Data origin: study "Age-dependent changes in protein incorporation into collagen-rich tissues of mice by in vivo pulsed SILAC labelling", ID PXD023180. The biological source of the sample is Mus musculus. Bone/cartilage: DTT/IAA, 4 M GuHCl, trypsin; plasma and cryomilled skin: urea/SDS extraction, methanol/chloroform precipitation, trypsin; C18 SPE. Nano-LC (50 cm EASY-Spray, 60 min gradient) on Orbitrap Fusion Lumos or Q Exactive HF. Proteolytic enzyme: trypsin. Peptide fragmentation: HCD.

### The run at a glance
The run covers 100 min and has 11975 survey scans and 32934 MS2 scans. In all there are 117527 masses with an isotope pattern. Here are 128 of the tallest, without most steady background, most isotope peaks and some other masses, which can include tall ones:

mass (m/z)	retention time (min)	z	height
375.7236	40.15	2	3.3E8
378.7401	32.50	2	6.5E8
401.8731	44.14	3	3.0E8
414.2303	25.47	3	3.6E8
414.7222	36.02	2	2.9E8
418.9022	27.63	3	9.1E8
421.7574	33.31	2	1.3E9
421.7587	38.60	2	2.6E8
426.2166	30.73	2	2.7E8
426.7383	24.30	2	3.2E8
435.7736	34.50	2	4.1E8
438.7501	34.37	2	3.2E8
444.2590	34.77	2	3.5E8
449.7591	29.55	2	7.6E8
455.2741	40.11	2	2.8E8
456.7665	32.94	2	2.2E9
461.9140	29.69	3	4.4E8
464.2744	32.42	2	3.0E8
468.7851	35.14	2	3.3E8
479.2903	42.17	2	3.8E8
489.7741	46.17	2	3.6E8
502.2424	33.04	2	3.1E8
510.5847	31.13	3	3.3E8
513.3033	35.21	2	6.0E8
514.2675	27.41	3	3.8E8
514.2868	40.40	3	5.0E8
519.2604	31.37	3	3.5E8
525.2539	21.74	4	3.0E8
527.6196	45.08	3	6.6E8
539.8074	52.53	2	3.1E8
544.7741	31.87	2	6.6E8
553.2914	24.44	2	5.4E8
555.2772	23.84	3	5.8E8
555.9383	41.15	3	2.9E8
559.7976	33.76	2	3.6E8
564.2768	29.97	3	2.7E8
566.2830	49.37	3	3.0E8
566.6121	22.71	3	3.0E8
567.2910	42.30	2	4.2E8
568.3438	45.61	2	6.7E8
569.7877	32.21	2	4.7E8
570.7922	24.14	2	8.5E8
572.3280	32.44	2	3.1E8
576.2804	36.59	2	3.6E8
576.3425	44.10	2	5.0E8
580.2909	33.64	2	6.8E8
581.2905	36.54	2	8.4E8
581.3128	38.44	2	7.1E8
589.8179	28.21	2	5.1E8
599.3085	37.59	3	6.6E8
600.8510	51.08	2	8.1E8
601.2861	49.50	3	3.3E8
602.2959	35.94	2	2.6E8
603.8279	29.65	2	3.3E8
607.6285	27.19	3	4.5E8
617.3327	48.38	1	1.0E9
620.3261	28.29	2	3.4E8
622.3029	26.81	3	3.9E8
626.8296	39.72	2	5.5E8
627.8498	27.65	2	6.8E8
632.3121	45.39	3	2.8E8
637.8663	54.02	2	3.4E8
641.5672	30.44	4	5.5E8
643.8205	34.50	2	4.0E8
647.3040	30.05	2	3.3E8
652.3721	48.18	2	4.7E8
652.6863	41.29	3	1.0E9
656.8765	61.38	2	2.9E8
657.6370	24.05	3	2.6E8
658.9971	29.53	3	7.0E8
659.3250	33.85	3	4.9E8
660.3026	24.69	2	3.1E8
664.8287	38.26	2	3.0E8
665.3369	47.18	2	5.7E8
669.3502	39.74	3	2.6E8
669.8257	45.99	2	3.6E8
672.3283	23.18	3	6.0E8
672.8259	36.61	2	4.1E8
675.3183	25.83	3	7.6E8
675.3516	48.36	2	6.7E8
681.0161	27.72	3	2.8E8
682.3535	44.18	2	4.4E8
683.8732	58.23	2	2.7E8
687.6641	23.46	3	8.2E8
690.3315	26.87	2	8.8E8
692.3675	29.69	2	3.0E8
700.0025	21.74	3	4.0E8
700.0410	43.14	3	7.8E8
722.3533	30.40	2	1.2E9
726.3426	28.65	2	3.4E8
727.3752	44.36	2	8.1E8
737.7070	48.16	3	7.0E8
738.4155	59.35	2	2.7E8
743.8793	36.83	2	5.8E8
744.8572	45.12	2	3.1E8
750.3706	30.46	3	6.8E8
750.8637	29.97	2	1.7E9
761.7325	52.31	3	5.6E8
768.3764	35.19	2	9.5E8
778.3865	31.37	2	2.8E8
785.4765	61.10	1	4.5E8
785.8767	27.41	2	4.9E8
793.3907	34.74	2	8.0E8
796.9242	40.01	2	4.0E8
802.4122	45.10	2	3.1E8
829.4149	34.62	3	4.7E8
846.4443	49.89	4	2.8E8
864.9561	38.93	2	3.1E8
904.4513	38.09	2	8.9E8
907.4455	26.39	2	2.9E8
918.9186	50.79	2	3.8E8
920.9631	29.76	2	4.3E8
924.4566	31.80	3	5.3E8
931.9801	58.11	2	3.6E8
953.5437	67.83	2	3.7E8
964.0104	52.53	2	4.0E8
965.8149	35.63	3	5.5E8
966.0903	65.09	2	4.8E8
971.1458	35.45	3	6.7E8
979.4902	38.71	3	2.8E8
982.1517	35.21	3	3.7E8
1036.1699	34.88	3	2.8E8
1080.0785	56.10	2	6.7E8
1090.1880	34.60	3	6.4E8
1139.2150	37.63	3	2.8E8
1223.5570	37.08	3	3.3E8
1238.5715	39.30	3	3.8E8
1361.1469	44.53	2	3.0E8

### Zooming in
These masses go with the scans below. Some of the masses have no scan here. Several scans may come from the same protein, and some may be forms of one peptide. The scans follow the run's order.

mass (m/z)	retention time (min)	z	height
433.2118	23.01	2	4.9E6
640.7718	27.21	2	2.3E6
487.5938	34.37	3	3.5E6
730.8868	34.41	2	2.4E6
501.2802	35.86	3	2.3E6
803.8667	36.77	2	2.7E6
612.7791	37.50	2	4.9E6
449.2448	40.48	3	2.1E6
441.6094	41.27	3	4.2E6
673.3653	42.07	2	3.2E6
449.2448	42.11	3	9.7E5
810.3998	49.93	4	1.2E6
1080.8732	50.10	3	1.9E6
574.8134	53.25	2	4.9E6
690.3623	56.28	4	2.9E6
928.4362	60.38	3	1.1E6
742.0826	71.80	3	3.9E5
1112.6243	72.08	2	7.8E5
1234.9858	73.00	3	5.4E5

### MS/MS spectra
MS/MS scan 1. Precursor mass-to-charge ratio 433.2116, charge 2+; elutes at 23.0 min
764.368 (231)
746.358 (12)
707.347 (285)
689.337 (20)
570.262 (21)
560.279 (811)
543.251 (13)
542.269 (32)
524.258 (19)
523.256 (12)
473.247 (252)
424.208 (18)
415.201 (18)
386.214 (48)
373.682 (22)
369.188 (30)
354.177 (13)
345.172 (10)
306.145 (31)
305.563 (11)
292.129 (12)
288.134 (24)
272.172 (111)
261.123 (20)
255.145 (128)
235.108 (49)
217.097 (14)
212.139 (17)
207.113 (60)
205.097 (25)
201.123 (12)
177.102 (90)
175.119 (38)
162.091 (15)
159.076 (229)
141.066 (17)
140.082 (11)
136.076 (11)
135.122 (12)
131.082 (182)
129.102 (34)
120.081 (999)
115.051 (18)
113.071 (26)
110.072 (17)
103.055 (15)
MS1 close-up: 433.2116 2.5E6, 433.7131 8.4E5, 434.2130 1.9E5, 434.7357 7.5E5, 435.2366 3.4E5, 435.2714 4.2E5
Sequence: TGFSSNPR (prob. 0.99)
Fragment assignments: immonium F 120.081; a2 131.082; b2-H2O 141.066; b2 159.076; y1 175.119; int(GF-CO) 177.102; int(GF) 205.097; int(FS-CO) 207.113; int(FS-H2O) 217.097; int(FS) 235.108; y2-NH3 255.145; y2 272.172; b3-H2O 288.134; int(GFS) 292.129; b3 306.145; y6-H2O++ 345.172; y6++ 354.177; y3-NH3 369.188; y7-H2O++ 373.682; y3 386.214; prec-H2O++ 424.208; y4 473.247; y5-H2O 542.269; y5-NH3 543.251; y5 560.279; y6-H2O 689.337; y6 707.347; y7-H2O 746.358; y7 764.368

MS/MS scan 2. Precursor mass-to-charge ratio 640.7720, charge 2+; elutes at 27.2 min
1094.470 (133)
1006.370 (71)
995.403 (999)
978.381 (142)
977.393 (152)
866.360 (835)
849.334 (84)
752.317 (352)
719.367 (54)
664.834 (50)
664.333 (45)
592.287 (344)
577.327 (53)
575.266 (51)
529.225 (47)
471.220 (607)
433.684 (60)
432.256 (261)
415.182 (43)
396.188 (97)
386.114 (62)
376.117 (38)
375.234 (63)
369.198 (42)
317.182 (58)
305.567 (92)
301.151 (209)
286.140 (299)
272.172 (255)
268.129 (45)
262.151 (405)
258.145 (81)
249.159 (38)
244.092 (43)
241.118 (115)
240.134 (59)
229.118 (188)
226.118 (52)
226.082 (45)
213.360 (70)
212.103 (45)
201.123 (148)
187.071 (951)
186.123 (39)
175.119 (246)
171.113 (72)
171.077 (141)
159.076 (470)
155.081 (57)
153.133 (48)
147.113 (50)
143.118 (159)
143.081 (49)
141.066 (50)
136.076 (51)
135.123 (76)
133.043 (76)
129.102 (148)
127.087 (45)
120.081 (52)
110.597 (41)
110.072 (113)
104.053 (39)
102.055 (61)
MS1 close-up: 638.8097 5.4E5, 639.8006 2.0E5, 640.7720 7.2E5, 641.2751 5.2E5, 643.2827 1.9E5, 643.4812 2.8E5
Sequence: DAVENC[Carbamidomethyl]C[Carbamidomethyl]GISR (prob. 0.99)
Fragment assignments: immonium E 102.055; immonium C(cam) 133.043; int(AV-CO) 143.118; a2 159.076; int(AV) 171.113; y1 175.119; b2 187.071; int(IS) 201.123; int(EN-H2O) 226.082; int(VE) 229.118; int(EN) 244.092; a3 258.145; y2 262.151; b3-H2O 268.129; b3 286.140; y3 375.234; b4 415.182; y4 432.256; y7++ 433.684; b5 529.225; y5-NH3 575.266; y5 592.287; y6 752.317; y7-NH3 849.334; y7 866.360; y8-H2O 977.393; y8-NH3 978.381; y8 995.403; y9 1094.470

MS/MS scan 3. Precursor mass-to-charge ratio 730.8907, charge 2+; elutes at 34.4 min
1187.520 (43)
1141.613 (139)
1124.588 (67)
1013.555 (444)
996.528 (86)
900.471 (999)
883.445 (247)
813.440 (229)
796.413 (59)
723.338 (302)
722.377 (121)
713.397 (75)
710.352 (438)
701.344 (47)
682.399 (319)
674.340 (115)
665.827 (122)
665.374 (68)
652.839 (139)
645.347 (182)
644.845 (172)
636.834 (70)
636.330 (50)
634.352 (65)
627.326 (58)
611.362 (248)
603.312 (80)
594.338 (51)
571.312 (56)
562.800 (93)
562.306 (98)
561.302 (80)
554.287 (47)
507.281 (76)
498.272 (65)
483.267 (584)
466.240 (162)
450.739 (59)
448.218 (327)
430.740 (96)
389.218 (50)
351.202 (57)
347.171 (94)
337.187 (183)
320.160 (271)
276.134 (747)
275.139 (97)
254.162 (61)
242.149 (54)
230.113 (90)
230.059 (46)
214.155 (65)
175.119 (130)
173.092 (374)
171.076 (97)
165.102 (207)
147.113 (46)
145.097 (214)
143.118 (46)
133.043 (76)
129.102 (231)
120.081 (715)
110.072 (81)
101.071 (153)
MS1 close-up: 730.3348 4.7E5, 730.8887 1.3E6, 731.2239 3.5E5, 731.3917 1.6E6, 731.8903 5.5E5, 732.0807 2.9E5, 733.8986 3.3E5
Sequence: TAFQISMAKPRPN (prob. 0.99)
Fragment assignments: immonium Q 101.071; immonium F 120.081; a2 145.097; b2 173.092; int(QI-CO) 214.155; y2 230.113; int(QI) 242.149; int(PR) 254.162; int(FQ) 276.134; b3 320.160; int(AFQ) 347.171; int(FQI) 389.218; b4 448.218; y8++ 450.739; y4-NH3 466.240; y4 483.267; y9-H2O++ 498.272; y9++ 507.281; b5 561.302; y10-H2O++ 562.306; y10-NH3++ 562.800; y10++ 571.312; y5-NH3 594.338; y5 611.362; y11-NH3++ 636.330; y11-NH3++ isotope 636.834; y11++ 644.845; y11++ isotope 645.347; y6-NH3 665.374; y6 682.399; prec-NH3++ 722.377; y7-NH3 796.413; y7 813.440; y8-NH3 883.445; y8 900.471; y9-NH3 996.528; y9 1013.555; y10-NH3 1124.588; y10 1141.613

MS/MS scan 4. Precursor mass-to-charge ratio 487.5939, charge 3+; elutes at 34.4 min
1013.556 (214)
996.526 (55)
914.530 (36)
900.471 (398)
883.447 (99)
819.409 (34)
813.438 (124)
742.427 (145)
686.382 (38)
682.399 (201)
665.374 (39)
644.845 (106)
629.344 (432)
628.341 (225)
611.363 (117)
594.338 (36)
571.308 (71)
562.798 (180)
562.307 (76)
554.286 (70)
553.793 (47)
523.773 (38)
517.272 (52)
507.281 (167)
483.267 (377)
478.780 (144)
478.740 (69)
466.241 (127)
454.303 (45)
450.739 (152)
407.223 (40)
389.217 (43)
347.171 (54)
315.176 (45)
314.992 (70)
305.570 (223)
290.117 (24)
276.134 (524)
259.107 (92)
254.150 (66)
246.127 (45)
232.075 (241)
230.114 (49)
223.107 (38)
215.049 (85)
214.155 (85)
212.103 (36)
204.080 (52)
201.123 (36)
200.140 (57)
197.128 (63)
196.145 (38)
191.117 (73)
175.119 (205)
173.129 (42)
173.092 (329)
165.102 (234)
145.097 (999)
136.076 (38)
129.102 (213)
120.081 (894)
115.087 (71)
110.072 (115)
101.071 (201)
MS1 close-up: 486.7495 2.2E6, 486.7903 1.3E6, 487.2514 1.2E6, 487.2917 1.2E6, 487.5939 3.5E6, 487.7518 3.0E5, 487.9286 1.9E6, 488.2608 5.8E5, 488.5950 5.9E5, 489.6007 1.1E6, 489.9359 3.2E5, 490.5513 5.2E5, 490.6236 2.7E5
The same neutral mass as scan 3, at another charge and at about the same time. The peaks in common include scan 3's y6, y7, y8, y8++, y9, y9++, y10++ and y11++.
Sequence: TAFQISMAKPRPN (prob. 0.99)
Fragment assignments: immonium Q 101.071; immonium F 120.081; a2 145.097; b2 173.092; int(IS-CO) 173.129; int(AK) 200.140; int(IS) 201.123; y2-H2O 212.103; y2 230.114; int(FQ) 276.134; int(SMA) 290.117; int(AFQ) 347.171; int(FQI) 389.217; y7++ 407.223; y8++ 450.739; y4-NH3 466.241; y4 483.267; y9++ 507.281; y10-H2O++ 562.307; y10-NH3++ 562.798; y10++ 571.308; y5-NH3 594.338; y5 611.363; y11++ 644.845; y6-NH3 665.374; y6 682.399; y7 813.438; y8-NH3 883.447; y8 900.471; y9-NH3 996.526; y9 1013.556

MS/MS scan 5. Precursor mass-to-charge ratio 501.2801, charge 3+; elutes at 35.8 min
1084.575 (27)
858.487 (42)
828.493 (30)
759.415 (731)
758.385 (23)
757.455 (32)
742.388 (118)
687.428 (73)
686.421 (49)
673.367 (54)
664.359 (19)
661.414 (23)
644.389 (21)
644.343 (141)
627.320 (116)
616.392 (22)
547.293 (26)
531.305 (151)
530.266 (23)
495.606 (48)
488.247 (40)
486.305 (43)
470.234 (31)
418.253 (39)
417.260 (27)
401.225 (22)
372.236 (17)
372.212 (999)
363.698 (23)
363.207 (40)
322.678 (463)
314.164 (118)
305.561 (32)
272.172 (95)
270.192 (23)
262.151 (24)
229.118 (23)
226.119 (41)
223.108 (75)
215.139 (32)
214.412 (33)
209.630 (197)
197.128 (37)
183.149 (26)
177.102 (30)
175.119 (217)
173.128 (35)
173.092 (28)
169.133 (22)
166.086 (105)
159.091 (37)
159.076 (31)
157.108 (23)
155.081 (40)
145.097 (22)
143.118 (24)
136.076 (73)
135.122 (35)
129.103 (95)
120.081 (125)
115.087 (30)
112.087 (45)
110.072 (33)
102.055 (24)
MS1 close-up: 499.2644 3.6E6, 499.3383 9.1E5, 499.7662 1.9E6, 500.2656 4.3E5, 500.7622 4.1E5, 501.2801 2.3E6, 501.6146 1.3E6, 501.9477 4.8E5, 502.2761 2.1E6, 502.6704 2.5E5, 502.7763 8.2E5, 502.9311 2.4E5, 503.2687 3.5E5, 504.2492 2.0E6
Sequence: RLFNLDVPESRR (prob. 0.99)
Fragment assignments: immonium E 102.055; immonium R-NH3 112.087; immonium F 120.081; y1-H2O 157.108; int(VP-CO) 169.133; y1 175.119; int(VP) 197.128; y3++ 209.630; int(LD) 229.118; b2 270.192; y5-NH3++ 314.164; y5++ 322.678; y6-H2O++ 363.207; y6-NH3++ 363.698; y6++ 372.212; y3-NH3 401.225; b3 417.260; y3 418.253; int(PESR) 470.234; prec-NH3+++ 495.606; y4-NH3 530.266; b4 531.305; y4 547.293; a5 616.392; y5-NH3 627.320; y5 644.343; b5 644.389; b11++ 664.359; y11++ 673.367; b6-NH3 742.388; b6 759.415; b7 858.487; b9 1084.575

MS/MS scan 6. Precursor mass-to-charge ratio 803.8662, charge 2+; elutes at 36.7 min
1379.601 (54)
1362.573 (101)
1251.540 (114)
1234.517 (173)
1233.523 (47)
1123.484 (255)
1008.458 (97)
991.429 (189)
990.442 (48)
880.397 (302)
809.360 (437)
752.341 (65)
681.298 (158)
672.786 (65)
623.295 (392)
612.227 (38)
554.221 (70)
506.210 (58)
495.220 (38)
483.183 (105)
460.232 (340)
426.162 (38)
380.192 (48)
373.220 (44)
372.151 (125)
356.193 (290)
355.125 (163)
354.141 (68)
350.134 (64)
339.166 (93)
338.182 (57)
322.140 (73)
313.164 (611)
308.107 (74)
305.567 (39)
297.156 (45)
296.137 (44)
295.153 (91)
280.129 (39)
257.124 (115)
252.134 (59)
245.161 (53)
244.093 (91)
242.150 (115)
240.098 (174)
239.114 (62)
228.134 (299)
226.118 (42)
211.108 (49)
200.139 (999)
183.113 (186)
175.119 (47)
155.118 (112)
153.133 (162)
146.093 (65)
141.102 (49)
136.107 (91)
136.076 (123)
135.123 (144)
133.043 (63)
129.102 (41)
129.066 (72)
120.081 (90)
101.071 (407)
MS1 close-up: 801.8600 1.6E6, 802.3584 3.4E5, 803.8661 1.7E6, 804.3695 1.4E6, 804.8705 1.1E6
Sequence: NLQQDQAGEYFC[Carbamidomethyl]K[Label:13C(6)] (prob. 0.99)
Fragment assignments: immonium Q 101.071; immonium F 120.081; int(AG) 129.066; immonium C(cam) 133.043; y1-H2O 135.123; immonium Y 136.076; y1-NH3 136.107; y1 153.133; a2 200.139; b2-NH3 211.108; b2 228.134; int(LQ) 242.150; int(QD) 244.093; int(QQ) 257.124; y2-H2O 295.153; y2-NH3 296.137; int(FC[Carbamidomethyl]) 308.107; y2 313.164; b3-H2O 338.182; b3-NH3 339.166; int(GEY) 350.134; b3 356.193; int(QQD) 372.151; y3 460.232; y4 623.295; y11-H2O++ 681.298; y5 752.341; y6 809.360; y7 880.397; y8-H2O 990.442; y8-NH3 991.429; y8 1008.458; y9 1123.484; y10-H2O 1233.523; y10-NH3 1234.517; y10 1251.540; y11-NH3 1362.573; y11 1379.601

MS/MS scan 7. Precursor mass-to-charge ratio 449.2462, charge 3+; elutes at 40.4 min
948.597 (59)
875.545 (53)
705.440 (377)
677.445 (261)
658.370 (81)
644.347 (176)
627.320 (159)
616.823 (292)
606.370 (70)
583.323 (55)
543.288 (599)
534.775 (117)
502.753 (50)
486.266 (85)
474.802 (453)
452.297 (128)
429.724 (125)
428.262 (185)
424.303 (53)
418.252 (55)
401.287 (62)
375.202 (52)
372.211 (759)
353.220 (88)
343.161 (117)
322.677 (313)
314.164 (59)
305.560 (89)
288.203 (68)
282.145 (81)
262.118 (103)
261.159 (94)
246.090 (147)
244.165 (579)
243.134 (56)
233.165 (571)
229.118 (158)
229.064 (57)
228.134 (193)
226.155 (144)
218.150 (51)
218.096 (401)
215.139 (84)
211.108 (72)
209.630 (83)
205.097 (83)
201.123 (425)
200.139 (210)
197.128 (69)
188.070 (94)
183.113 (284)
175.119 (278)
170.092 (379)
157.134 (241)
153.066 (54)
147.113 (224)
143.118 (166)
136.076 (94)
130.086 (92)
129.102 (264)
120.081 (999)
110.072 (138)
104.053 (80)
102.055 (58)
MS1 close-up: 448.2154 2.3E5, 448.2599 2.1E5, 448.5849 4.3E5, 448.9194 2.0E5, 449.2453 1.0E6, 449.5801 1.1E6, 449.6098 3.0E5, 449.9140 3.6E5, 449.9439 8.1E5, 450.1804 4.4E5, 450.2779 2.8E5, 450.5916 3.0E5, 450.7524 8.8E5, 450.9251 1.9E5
Against scan 5, the neutral mass is about 156.10 Da lighter. The peaks in common include that scan's y1, y3, y3++, y5, y5++ and y6++. Shifted by that mass: that scan's b3 to 261.159 (b2 here), b4 to 375.202 (b3 here).
Sequence: LFNLDVPESRR (prob. 0.99)
Fragment assignments: immonium E 102.055; immonium F 120.081; y1 175.119; y3++ 209.630; a2 233.165; b2 261.159; y5-NH3++ 314.164; y5++ 322.677; int(NLD) 343.161; y6++ 372.211; b3 375.202; y3 418.252; y7++ 429.724; y8++ 486.266; y9-NH3++ 534.775; y9++ 543.288; y10++ 616.823; y5-NH3 627.320; y5 644.347

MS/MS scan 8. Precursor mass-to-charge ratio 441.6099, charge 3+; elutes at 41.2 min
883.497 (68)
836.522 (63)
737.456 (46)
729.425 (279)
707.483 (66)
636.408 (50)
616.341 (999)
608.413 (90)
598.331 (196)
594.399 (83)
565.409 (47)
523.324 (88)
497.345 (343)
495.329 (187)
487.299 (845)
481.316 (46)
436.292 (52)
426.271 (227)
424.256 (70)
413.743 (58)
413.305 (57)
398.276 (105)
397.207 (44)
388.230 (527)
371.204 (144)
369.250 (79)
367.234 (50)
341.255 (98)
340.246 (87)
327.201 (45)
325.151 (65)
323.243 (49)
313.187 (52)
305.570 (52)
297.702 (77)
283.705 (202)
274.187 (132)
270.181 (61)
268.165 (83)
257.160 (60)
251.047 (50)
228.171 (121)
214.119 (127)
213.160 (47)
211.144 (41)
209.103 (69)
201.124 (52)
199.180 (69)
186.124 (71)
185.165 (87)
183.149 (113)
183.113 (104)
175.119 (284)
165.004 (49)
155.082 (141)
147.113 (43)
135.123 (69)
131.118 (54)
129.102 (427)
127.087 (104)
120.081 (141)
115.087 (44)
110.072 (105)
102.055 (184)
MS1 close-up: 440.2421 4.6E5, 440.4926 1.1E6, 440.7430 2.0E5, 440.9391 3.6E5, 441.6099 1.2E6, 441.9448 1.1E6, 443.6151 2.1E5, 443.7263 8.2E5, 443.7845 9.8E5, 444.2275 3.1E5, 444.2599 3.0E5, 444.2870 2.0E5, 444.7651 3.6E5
Sequence: VKIVGPLEVNVR (prob. 0.98)
Fragment assignments: immonium E 102.055; int(GP-CO) 127.087; int(GP) 155.082; y1 175.119; int(IV-CO) 185.165; int(VN-CO) 186.124; b2-NH3 211.144; int(IV) 213.160; int(VN) 214.119; b2 228.171; y2-NH3 257.160; int(GPL) 268.165; int(IVG) 270.181; y2 274.187; b6++ 297.702; int(VNV) 313.187; b3-H2O 323.243; b3 341.255; int(IVGP) 367.234; y3-NH3 371.204; y3 388.230; int(GPLE) 397.207; int(KIVG) 398.276; y7++ 413.743; y4 487.299; b5 497.345; b6 594.399; y5-H2O 598.331; y5 616.341; b7 707.483; y6 729.425; b8 836.522; y8 883.497

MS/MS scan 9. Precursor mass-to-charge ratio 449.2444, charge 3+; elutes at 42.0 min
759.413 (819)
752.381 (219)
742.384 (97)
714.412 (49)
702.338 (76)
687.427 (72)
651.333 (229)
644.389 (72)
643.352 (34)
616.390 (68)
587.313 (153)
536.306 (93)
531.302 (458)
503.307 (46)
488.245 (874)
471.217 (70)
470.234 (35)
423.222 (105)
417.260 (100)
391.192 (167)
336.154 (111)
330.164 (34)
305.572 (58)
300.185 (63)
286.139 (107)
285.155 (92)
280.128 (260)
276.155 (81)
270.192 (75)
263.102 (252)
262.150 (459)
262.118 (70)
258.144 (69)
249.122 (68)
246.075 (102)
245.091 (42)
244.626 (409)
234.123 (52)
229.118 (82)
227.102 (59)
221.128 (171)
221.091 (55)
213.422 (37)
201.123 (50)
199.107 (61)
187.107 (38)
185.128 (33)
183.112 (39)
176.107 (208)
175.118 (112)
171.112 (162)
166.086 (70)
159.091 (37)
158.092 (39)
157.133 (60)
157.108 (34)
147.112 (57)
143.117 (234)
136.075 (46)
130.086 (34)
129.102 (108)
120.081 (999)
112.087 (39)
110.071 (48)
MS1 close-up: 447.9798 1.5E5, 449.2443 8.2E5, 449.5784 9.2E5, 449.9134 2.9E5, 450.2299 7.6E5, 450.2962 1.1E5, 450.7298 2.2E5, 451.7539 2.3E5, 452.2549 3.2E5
Compared with scan 5, the neutral mass is about 156.11 Da lighter. Shared peaks include that scan's b2, b3, b4, b5, b6 and y1. Shifted by that mass, divided by the ion's charge: that scan's y3 to 262.150 (y2 here), y4 to 391.192 (y3 here), y5 to 488.245 (y4 here), y5++ to 244.626 (y4++ here).
Sequence: RLFNLDVPESR (prob. 0.99)
Fragment assignments: immonium R-NH3 112.087; immonium F 120.081; y1-H2O 157.108; y1-NH3 158.092; y1 175.118; int(PE-CO) 199.107; int(LD-CO) 201.123; int(PE) 227.102; int(LD) 229.118; int(FN-CO) 234.123; y4++ 244.626; int(FN) 262.118; y2 262.150; b2 270.192; y5-H2O++ 285.155; y3 391.192; b3 417.260; y4-H2O 470.234; y4-NH3 471.217; y4 488.245; a4 503.307; b4 531.302; y5 587.313; a5 616.390; b5 644.389; y6 702.338; b6-NH3 742.384; b6 759.413

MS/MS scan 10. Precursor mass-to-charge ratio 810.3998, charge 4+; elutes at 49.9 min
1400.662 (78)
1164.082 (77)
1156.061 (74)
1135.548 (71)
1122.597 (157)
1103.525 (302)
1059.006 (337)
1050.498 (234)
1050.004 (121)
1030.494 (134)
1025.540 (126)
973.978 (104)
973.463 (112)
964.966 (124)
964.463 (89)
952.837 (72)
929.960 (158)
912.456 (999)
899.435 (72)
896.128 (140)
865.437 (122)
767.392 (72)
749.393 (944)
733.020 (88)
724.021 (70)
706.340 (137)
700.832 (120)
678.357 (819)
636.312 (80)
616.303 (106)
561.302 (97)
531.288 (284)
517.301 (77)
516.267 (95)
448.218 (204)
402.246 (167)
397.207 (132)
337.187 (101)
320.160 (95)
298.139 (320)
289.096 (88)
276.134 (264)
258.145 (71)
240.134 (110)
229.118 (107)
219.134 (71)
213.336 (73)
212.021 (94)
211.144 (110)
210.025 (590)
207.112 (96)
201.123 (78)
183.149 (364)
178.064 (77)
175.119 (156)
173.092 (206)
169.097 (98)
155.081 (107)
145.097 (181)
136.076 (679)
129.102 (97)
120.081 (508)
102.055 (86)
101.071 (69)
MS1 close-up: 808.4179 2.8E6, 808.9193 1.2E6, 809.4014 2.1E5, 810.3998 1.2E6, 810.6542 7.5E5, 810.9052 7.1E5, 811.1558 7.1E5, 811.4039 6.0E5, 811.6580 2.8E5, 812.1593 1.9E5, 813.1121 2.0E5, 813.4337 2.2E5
Compared with scan 3, the neutral mass is about 1777.80 Da heavier. The peaks in common include that scan's b2, b3, b4 and b5.
Sequence: TAFQISMAKPRPNSAEESNGPIYAFENLR (prob. 0.90)
Fragment assignments: immonium Q 101.071; immonium E 102.055; immonium F 120.081; immonium Y 136.076; a2 145.097; b2-H2O 155.081; b2 173.092; y1 175.119; int(PI-CO) 183.149; int(IS) 201.123; int(PI) 211.144; int(FQ) 276.134; b3 320.160; y3 402.246; b4 448.218; y4 531.288; b5 561.302; y5 678.357; b20+++ 706.340; y6 749.393; b16++ 865.437; y7 912.456; b17++ 929.960; b18-H2O++ 964.463; b18-NH3++ 964.966; y8 1025.540; b19++ 1030.494; b20-H2O++ 1050.004; b20-NH3++ 1050.498; b20++ 1059.006; y9 1122.597; b22++ 1164.082

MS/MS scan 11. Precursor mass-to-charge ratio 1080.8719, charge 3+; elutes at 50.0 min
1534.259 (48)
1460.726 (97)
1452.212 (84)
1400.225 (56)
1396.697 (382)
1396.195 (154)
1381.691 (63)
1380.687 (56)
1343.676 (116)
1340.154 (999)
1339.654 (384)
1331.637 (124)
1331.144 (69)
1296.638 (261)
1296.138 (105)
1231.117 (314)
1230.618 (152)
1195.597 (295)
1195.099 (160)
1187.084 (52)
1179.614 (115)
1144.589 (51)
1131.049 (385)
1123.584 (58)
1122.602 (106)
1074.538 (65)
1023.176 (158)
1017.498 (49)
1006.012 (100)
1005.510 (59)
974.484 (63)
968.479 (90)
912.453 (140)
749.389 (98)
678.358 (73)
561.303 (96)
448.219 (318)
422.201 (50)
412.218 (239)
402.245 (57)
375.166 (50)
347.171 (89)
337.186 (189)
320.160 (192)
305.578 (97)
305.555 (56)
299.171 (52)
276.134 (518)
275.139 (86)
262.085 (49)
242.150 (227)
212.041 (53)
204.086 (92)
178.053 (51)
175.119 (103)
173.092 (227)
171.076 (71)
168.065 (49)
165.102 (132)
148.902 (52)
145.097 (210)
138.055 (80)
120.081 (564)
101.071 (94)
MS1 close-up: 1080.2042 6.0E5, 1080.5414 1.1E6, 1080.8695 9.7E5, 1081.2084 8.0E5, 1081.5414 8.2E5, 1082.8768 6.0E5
Sequence: TAFQISMAKPRPNSAEESNGPIYAFENLR at M+2 (prob. 0.99)
Fragment assignments: immonium Q 101.071; immonium F 120.081; a2 145.097; b2 173.092; y1 175.119; b3 320.160; int(AFQ) 347.171; y3 402.245; b4 448.219; b5 561.303; y5 678.358; y6 749.389; y7 912.453; y9 1122.602; y20++ 1131.049; y10 1179.614; y21++ 1195.099; y21++ isotope 1195.597; y22++ 1230.618; y22++ isotope 1231.117; y23++ 1296.138; y23++ isotope 1296.638; y24-NH3++ 1331.144; y24-NH3++ isotope 1331.637; y24++ 1339.654; y24++ isotope 1340.154; y12 1380.687; y12 isotope 1381.691; y25++ 1396.195; y25++ isotope 1396.697

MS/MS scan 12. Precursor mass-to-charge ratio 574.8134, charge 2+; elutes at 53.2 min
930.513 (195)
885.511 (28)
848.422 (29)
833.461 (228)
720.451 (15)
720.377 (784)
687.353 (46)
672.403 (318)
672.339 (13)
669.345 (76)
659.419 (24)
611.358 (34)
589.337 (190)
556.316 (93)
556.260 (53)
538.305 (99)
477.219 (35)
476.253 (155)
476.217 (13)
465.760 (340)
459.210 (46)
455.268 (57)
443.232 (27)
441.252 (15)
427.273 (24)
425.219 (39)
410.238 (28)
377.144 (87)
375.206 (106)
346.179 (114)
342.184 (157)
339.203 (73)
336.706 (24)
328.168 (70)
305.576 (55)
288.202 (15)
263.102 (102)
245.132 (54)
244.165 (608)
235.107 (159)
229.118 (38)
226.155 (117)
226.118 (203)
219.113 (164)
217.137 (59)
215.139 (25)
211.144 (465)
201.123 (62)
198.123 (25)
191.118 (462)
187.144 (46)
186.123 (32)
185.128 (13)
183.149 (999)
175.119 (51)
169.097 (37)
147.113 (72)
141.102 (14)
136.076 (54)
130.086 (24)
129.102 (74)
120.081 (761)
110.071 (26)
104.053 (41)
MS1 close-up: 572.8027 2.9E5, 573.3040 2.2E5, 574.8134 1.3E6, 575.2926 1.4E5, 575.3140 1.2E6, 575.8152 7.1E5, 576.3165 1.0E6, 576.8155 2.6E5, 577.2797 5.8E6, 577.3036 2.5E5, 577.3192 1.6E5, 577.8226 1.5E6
Sequence: FAPIMITMPK (prob. 0.99)
Fragment assignments: immonium M 104.053; immonium F 120.081; y1-H2O 129.102; y1-NH3 130.086; int(AP-CO) 141.102; y1 147.113; int(AP) 169.097; int(PI-CO) 183.149; int(IT-CO) 187.144; a2 191.118; int(PI) 211.144; int(IT) 215.139; int(IM-CO) 217.137; b2 219.113; y2-H2O 226.155; y2 244.165; int(IM) 245.132; int(MIT-H2O) 328.168; int(PIM) 342.184; int(MIT) 346.179; y3 375.206; int(ITMP) 443.232; int(PIMI) 455.268; y8++ 465.760; y4 476.253; int(MITM) 477.219; int(PIMIT) 556.316; y5 589.337; int(PIMITM) 687.353; y6 720.377; y7 833.461; y8 930.513

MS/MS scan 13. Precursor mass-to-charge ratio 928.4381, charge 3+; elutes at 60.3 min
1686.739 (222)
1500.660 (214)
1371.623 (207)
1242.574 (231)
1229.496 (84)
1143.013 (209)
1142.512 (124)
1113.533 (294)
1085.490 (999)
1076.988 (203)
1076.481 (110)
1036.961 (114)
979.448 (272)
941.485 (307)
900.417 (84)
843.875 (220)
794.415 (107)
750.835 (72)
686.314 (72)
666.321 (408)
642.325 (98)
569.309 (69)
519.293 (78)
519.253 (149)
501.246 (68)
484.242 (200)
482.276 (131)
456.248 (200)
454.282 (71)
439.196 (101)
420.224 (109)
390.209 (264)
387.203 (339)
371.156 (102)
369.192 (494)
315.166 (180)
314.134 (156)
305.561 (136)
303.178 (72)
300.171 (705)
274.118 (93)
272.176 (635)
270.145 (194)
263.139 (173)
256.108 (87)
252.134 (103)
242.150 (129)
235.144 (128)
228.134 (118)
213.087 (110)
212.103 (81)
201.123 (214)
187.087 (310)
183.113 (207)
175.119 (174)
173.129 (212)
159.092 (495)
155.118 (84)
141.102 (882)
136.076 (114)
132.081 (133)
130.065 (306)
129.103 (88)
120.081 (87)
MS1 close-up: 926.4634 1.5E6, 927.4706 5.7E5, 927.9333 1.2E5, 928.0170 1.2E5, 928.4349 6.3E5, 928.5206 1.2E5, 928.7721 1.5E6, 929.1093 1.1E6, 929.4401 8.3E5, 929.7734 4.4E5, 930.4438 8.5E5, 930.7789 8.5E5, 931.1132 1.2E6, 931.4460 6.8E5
Sequence: LWSLNPDTGLWEEEGDFKFESQR (prob. 0.99)
Fragment assignments: immonium F 120.081; immonium W 159.092; int(SL-CO) 173.129; y1 175.119; int(SL-H2O) 183.113; int(SL) 201.123; int(NP) 212.103; int(PD) 213.087; int(LN) 228.134; int(WS-H2O) 256.108; a2 272.176; int(WS) 274.118; b2 300.171; y2 303.178; int(PDT) 314.134; int(SLN) 315.166; b3-H2O 369.192; int(PDTG) 371.156; b3 387.203; y3 390.209; b4-H2O 482.276; int(PDTGL) 484.242; y4-H2O 501.246; y4 519.253; y5 666.321; y11++ 686.314; y12++ 750.835; y6 794.415; y13++ 843.875; y14++ 900.417; y7 941.485; y16++ 979.448; y17++ 1036.961; y18-H2O++ 1076.481; y18-H2O++ isotope 1076.988; y18++ 1085.490; y9 1113.533; y19++ 1142.512; y19++ isotope 1143.013; y10 1242.574; y11 1371.623; y12 1500.660; y13 1686.739

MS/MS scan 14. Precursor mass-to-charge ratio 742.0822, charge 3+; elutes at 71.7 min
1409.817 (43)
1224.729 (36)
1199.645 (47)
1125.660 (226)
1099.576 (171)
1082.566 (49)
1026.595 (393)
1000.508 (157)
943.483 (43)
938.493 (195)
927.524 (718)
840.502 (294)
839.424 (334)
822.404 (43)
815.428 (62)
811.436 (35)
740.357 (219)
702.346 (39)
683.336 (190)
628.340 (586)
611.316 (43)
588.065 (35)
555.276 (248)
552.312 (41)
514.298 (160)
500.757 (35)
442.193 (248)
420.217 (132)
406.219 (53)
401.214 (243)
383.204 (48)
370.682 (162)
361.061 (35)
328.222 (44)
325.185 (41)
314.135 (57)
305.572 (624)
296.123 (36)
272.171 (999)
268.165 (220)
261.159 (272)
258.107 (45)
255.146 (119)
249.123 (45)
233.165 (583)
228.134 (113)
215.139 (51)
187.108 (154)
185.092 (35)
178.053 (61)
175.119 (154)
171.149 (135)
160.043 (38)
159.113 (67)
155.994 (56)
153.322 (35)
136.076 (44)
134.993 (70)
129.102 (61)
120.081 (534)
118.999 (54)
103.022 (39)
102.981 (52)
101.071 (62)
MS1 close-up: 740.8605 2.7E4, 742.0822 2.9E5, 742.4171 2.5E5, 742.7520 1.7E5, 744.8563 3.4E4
Sequence: FLPSEQIQGVVVSVINLEPR (prob. 0.99)
Fragment assignments: immonium Q 101.071; immonium F 120.081; int(VS-CO) 159.113; y1 175.119; int(PS) 185.092; int(VS) 187.108; int(IN) 228.134; a2 233.165; y2-NH3 255.146; int(EQ) 258.107; b2 261.159; y2 272.171; int(PSE-H2O) 296.123; int(PSE) 314.135; y3-H2O 383.204; y3 401.214; int(PSEQ) 442.193; y4 514.298; int(PSEQI) 555.276; y5-NH3 611.316; y5 628.340; int(PSEQIQ) 683.336; b6 702.346; b7 815.428; y8 927.524; b8 943.483; b9 1000.508; y9 1026.595; b10 1099.576; y10 1125.660; y11 1224.729; y13 1409.817

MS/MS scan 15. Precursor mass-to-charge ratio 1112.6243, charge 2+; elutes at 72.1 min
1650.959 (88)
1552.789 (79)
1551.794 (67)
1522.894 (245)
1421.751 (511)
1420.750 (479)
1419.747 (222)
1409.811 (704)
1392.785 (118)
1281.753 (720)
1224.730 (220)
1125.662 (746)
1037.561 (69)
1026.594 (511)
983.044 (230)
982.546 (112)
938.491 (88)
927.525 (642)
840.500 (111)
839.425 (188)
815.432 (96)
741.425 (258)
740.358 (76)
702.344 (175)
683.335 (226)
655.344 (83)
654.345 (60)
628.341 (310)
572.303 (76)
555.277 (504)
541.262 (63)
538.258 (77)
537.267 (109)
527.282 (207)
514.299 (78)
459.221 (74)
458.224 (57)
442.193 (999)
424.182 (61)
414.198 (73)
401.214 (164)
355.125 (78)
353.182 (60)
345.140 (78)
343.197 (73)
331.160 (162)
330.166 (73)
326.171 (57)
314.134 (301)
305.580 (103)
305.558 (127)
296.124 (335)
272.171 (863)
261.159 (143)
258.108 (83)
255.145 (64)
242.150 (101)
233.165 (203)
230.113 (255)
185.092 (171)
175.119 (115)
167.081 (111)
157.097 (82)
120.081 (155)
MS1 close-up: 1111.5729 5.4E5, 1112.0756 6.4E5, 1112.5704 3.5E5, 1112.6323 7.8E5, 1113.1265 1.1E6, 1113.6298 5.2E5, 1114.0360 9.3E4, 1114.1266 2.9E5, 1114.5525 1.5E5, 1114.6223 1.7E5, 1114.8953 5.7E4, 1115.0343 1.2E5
The same neutral mass as scan 14, in a different charge state and at about the same time. Recurring here: that scan's y3, y4, y5, y8, y9, y10, y11 and y13.
Sequence: FLPSEQIQGVVVSVINLEPR (prob. 0.99)
Fragment assignments: immonium F 120.081; int(GV) 157.097; int(PS-H2O) 167.081; y1 175.119; int(PS) 185.092; int(EQ-CO) 230.113; a2 233.165; int(QI) 242.150; y2-NH3 255.145; int(EQ) 258.108; b2 261.159; y2 272.171; int(PSE-H2O) 296.124; int(PSE) 314.134; int(SEQ) 345.140; y3 401.214; int(PSEQ) 442.193; int(SEQI) 458.224; y4 514.299; int(PSEQI) 555.277; y5 628.341; int(PSEQIQ) 683.335; b6 702.344; y6 741.425; b7 815.432; y7 840.500; y8 927.525; y18++ 982.546; y18++ isotope 983.044; y9 1026.594; y10 1125.662; y11 1224.730; y12 1281.753; y13-NH3 1392.785; y13 1409.811; y14 1522.894; y15 1650.959

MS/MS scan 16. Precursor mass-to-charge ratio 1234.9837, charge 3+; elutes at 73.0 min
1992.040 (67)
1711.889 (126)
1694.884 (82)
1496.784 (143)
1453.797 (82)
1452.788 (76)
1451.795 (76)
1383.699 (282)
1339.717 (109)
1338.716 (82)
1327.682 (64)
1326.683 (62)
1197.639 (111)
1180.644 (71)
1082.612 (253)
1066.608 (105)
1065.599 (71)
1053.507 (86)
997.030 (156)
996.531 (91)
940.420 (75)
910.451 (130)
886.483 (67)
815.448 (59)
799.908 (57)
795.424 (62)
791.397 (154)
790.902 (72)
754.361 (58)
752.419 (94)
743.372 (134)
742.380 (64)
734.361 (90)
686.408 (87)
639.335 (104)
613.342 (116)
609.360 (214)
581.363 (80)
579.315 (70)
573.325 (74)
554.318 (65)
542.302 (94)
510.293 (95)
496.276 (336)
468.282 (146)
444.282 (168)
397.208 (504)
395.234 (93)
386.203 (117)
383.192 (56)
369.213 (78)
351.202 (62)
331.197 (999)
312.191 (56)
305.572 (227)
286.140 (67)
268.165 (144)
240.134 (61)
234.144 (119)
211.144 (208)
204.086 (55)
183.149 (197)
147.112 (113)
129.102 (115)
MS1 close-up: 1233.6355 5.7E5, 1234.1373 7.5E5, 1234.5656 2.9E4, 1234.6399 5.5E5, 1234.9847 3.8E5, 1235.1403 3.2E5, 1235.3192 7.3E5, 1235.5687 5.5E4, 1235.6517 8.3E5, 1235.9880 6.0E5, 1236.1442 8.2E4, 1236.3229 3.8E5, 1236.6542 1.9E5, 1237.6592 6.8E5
Sequence: QKEPITLEAMETNIIPLGEVIGEDPVAELEIPSK (prob. 0.99)
Fragment assignments: y1-H2O 129.102; y1 147.112; int(PI-CO) 183.149; int(PI) 211.144; y2 234.144; b2-NH3 240.134; int(PLG) 268.165; int(GEV) 286.140; int(PIT) 312.191; y3 331.197; int(DPVA) 383.192; b3 386.203; int(PLGE) 397.208; y4 444.282; int(KEPI) 468.282; int(PLGEV) 496.276; int(PVAEL) 510.293; int(PITLE) 554.318; y5 573.325; b5-NH3 579.315; int(PLGEVI) 609.360; int(PVAELE) 639.335; y6 686.408; b13-H2O++ 734.361; b13++ 743.372; b14-H2O++ 790.902; b14-NH3++ 791.397; b14++ 799.908; y7 815.448; y8 886.483; y19++ 996.531; y19++ isotope 997.030; y10 1082.612; y11 1197.639; y12 1326.683; y12 isotope 1327.682; y13 1383.699; y14 1496.784; b15 1711.889; y19 1992.040

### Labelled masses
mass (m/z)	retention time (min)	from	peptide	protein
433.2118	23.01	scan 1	TGFSSNPR	Cilp
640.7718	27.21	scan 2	DAVENC[Carbamidomethyl]C[Carbamidomethyl]GISR	Cilp
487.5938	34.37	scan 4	TAFQISMAKPRPN	Cilp
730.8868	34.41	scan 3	TAFQISMAKPRPN	Cilp
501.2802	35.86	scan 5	RLFNLDVPESRR	Cilp
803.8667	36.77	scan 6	NLQQDQAGEYFC[Carbamidomethyl]K[Label:13C(6)]	Cilp
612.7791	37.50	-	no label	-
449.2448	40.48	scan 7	LFNLDVPESRR	Cilp
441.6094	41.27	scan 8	VKIVGPLEVNVR	Cilp
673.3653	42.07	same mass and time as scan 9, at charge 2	RLFNLDVPESR	Cilp
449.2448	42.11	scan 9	RLFNLDVPESR	Cilp
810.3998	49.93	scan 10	TAFQISMAKPRPNSAEESNGPIYAFENLR	Cilp
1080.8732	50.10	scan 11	TAFQISMAKPRPNSAEESNGPIYAFENLR at M+2	Cilp
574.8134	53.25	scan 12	FAPIMITMPK	Cilp
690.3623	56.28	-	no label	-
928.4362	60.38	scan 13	LWSLNPDTGLWEEEGDFKFESQR	Cilp
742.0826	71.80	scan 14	FLPSEQIQGVVVSVINLEPR	Cilp
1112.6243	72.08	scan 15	FLPSEQIQGVVVSVINLEPR	Cilp
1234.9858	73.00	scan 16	QKEPITLEAMETNIIPLGEVIGEDPVAELEIPSK	Cilp

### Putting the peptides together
- Scans 1, 2, 3, 4, 5, 6, 7, 8, 9, 10, 11, 12, 13, 14, 15 and 16: 13 peptides of Cartilage intermediate layer protein 1 (Cilp, Q66K08). These scans cover residues 282-291, 365-377, 449-459, 573-606, 698-720, 740-751, 764-791, 872-900 and 958-969 of its 1184 residues.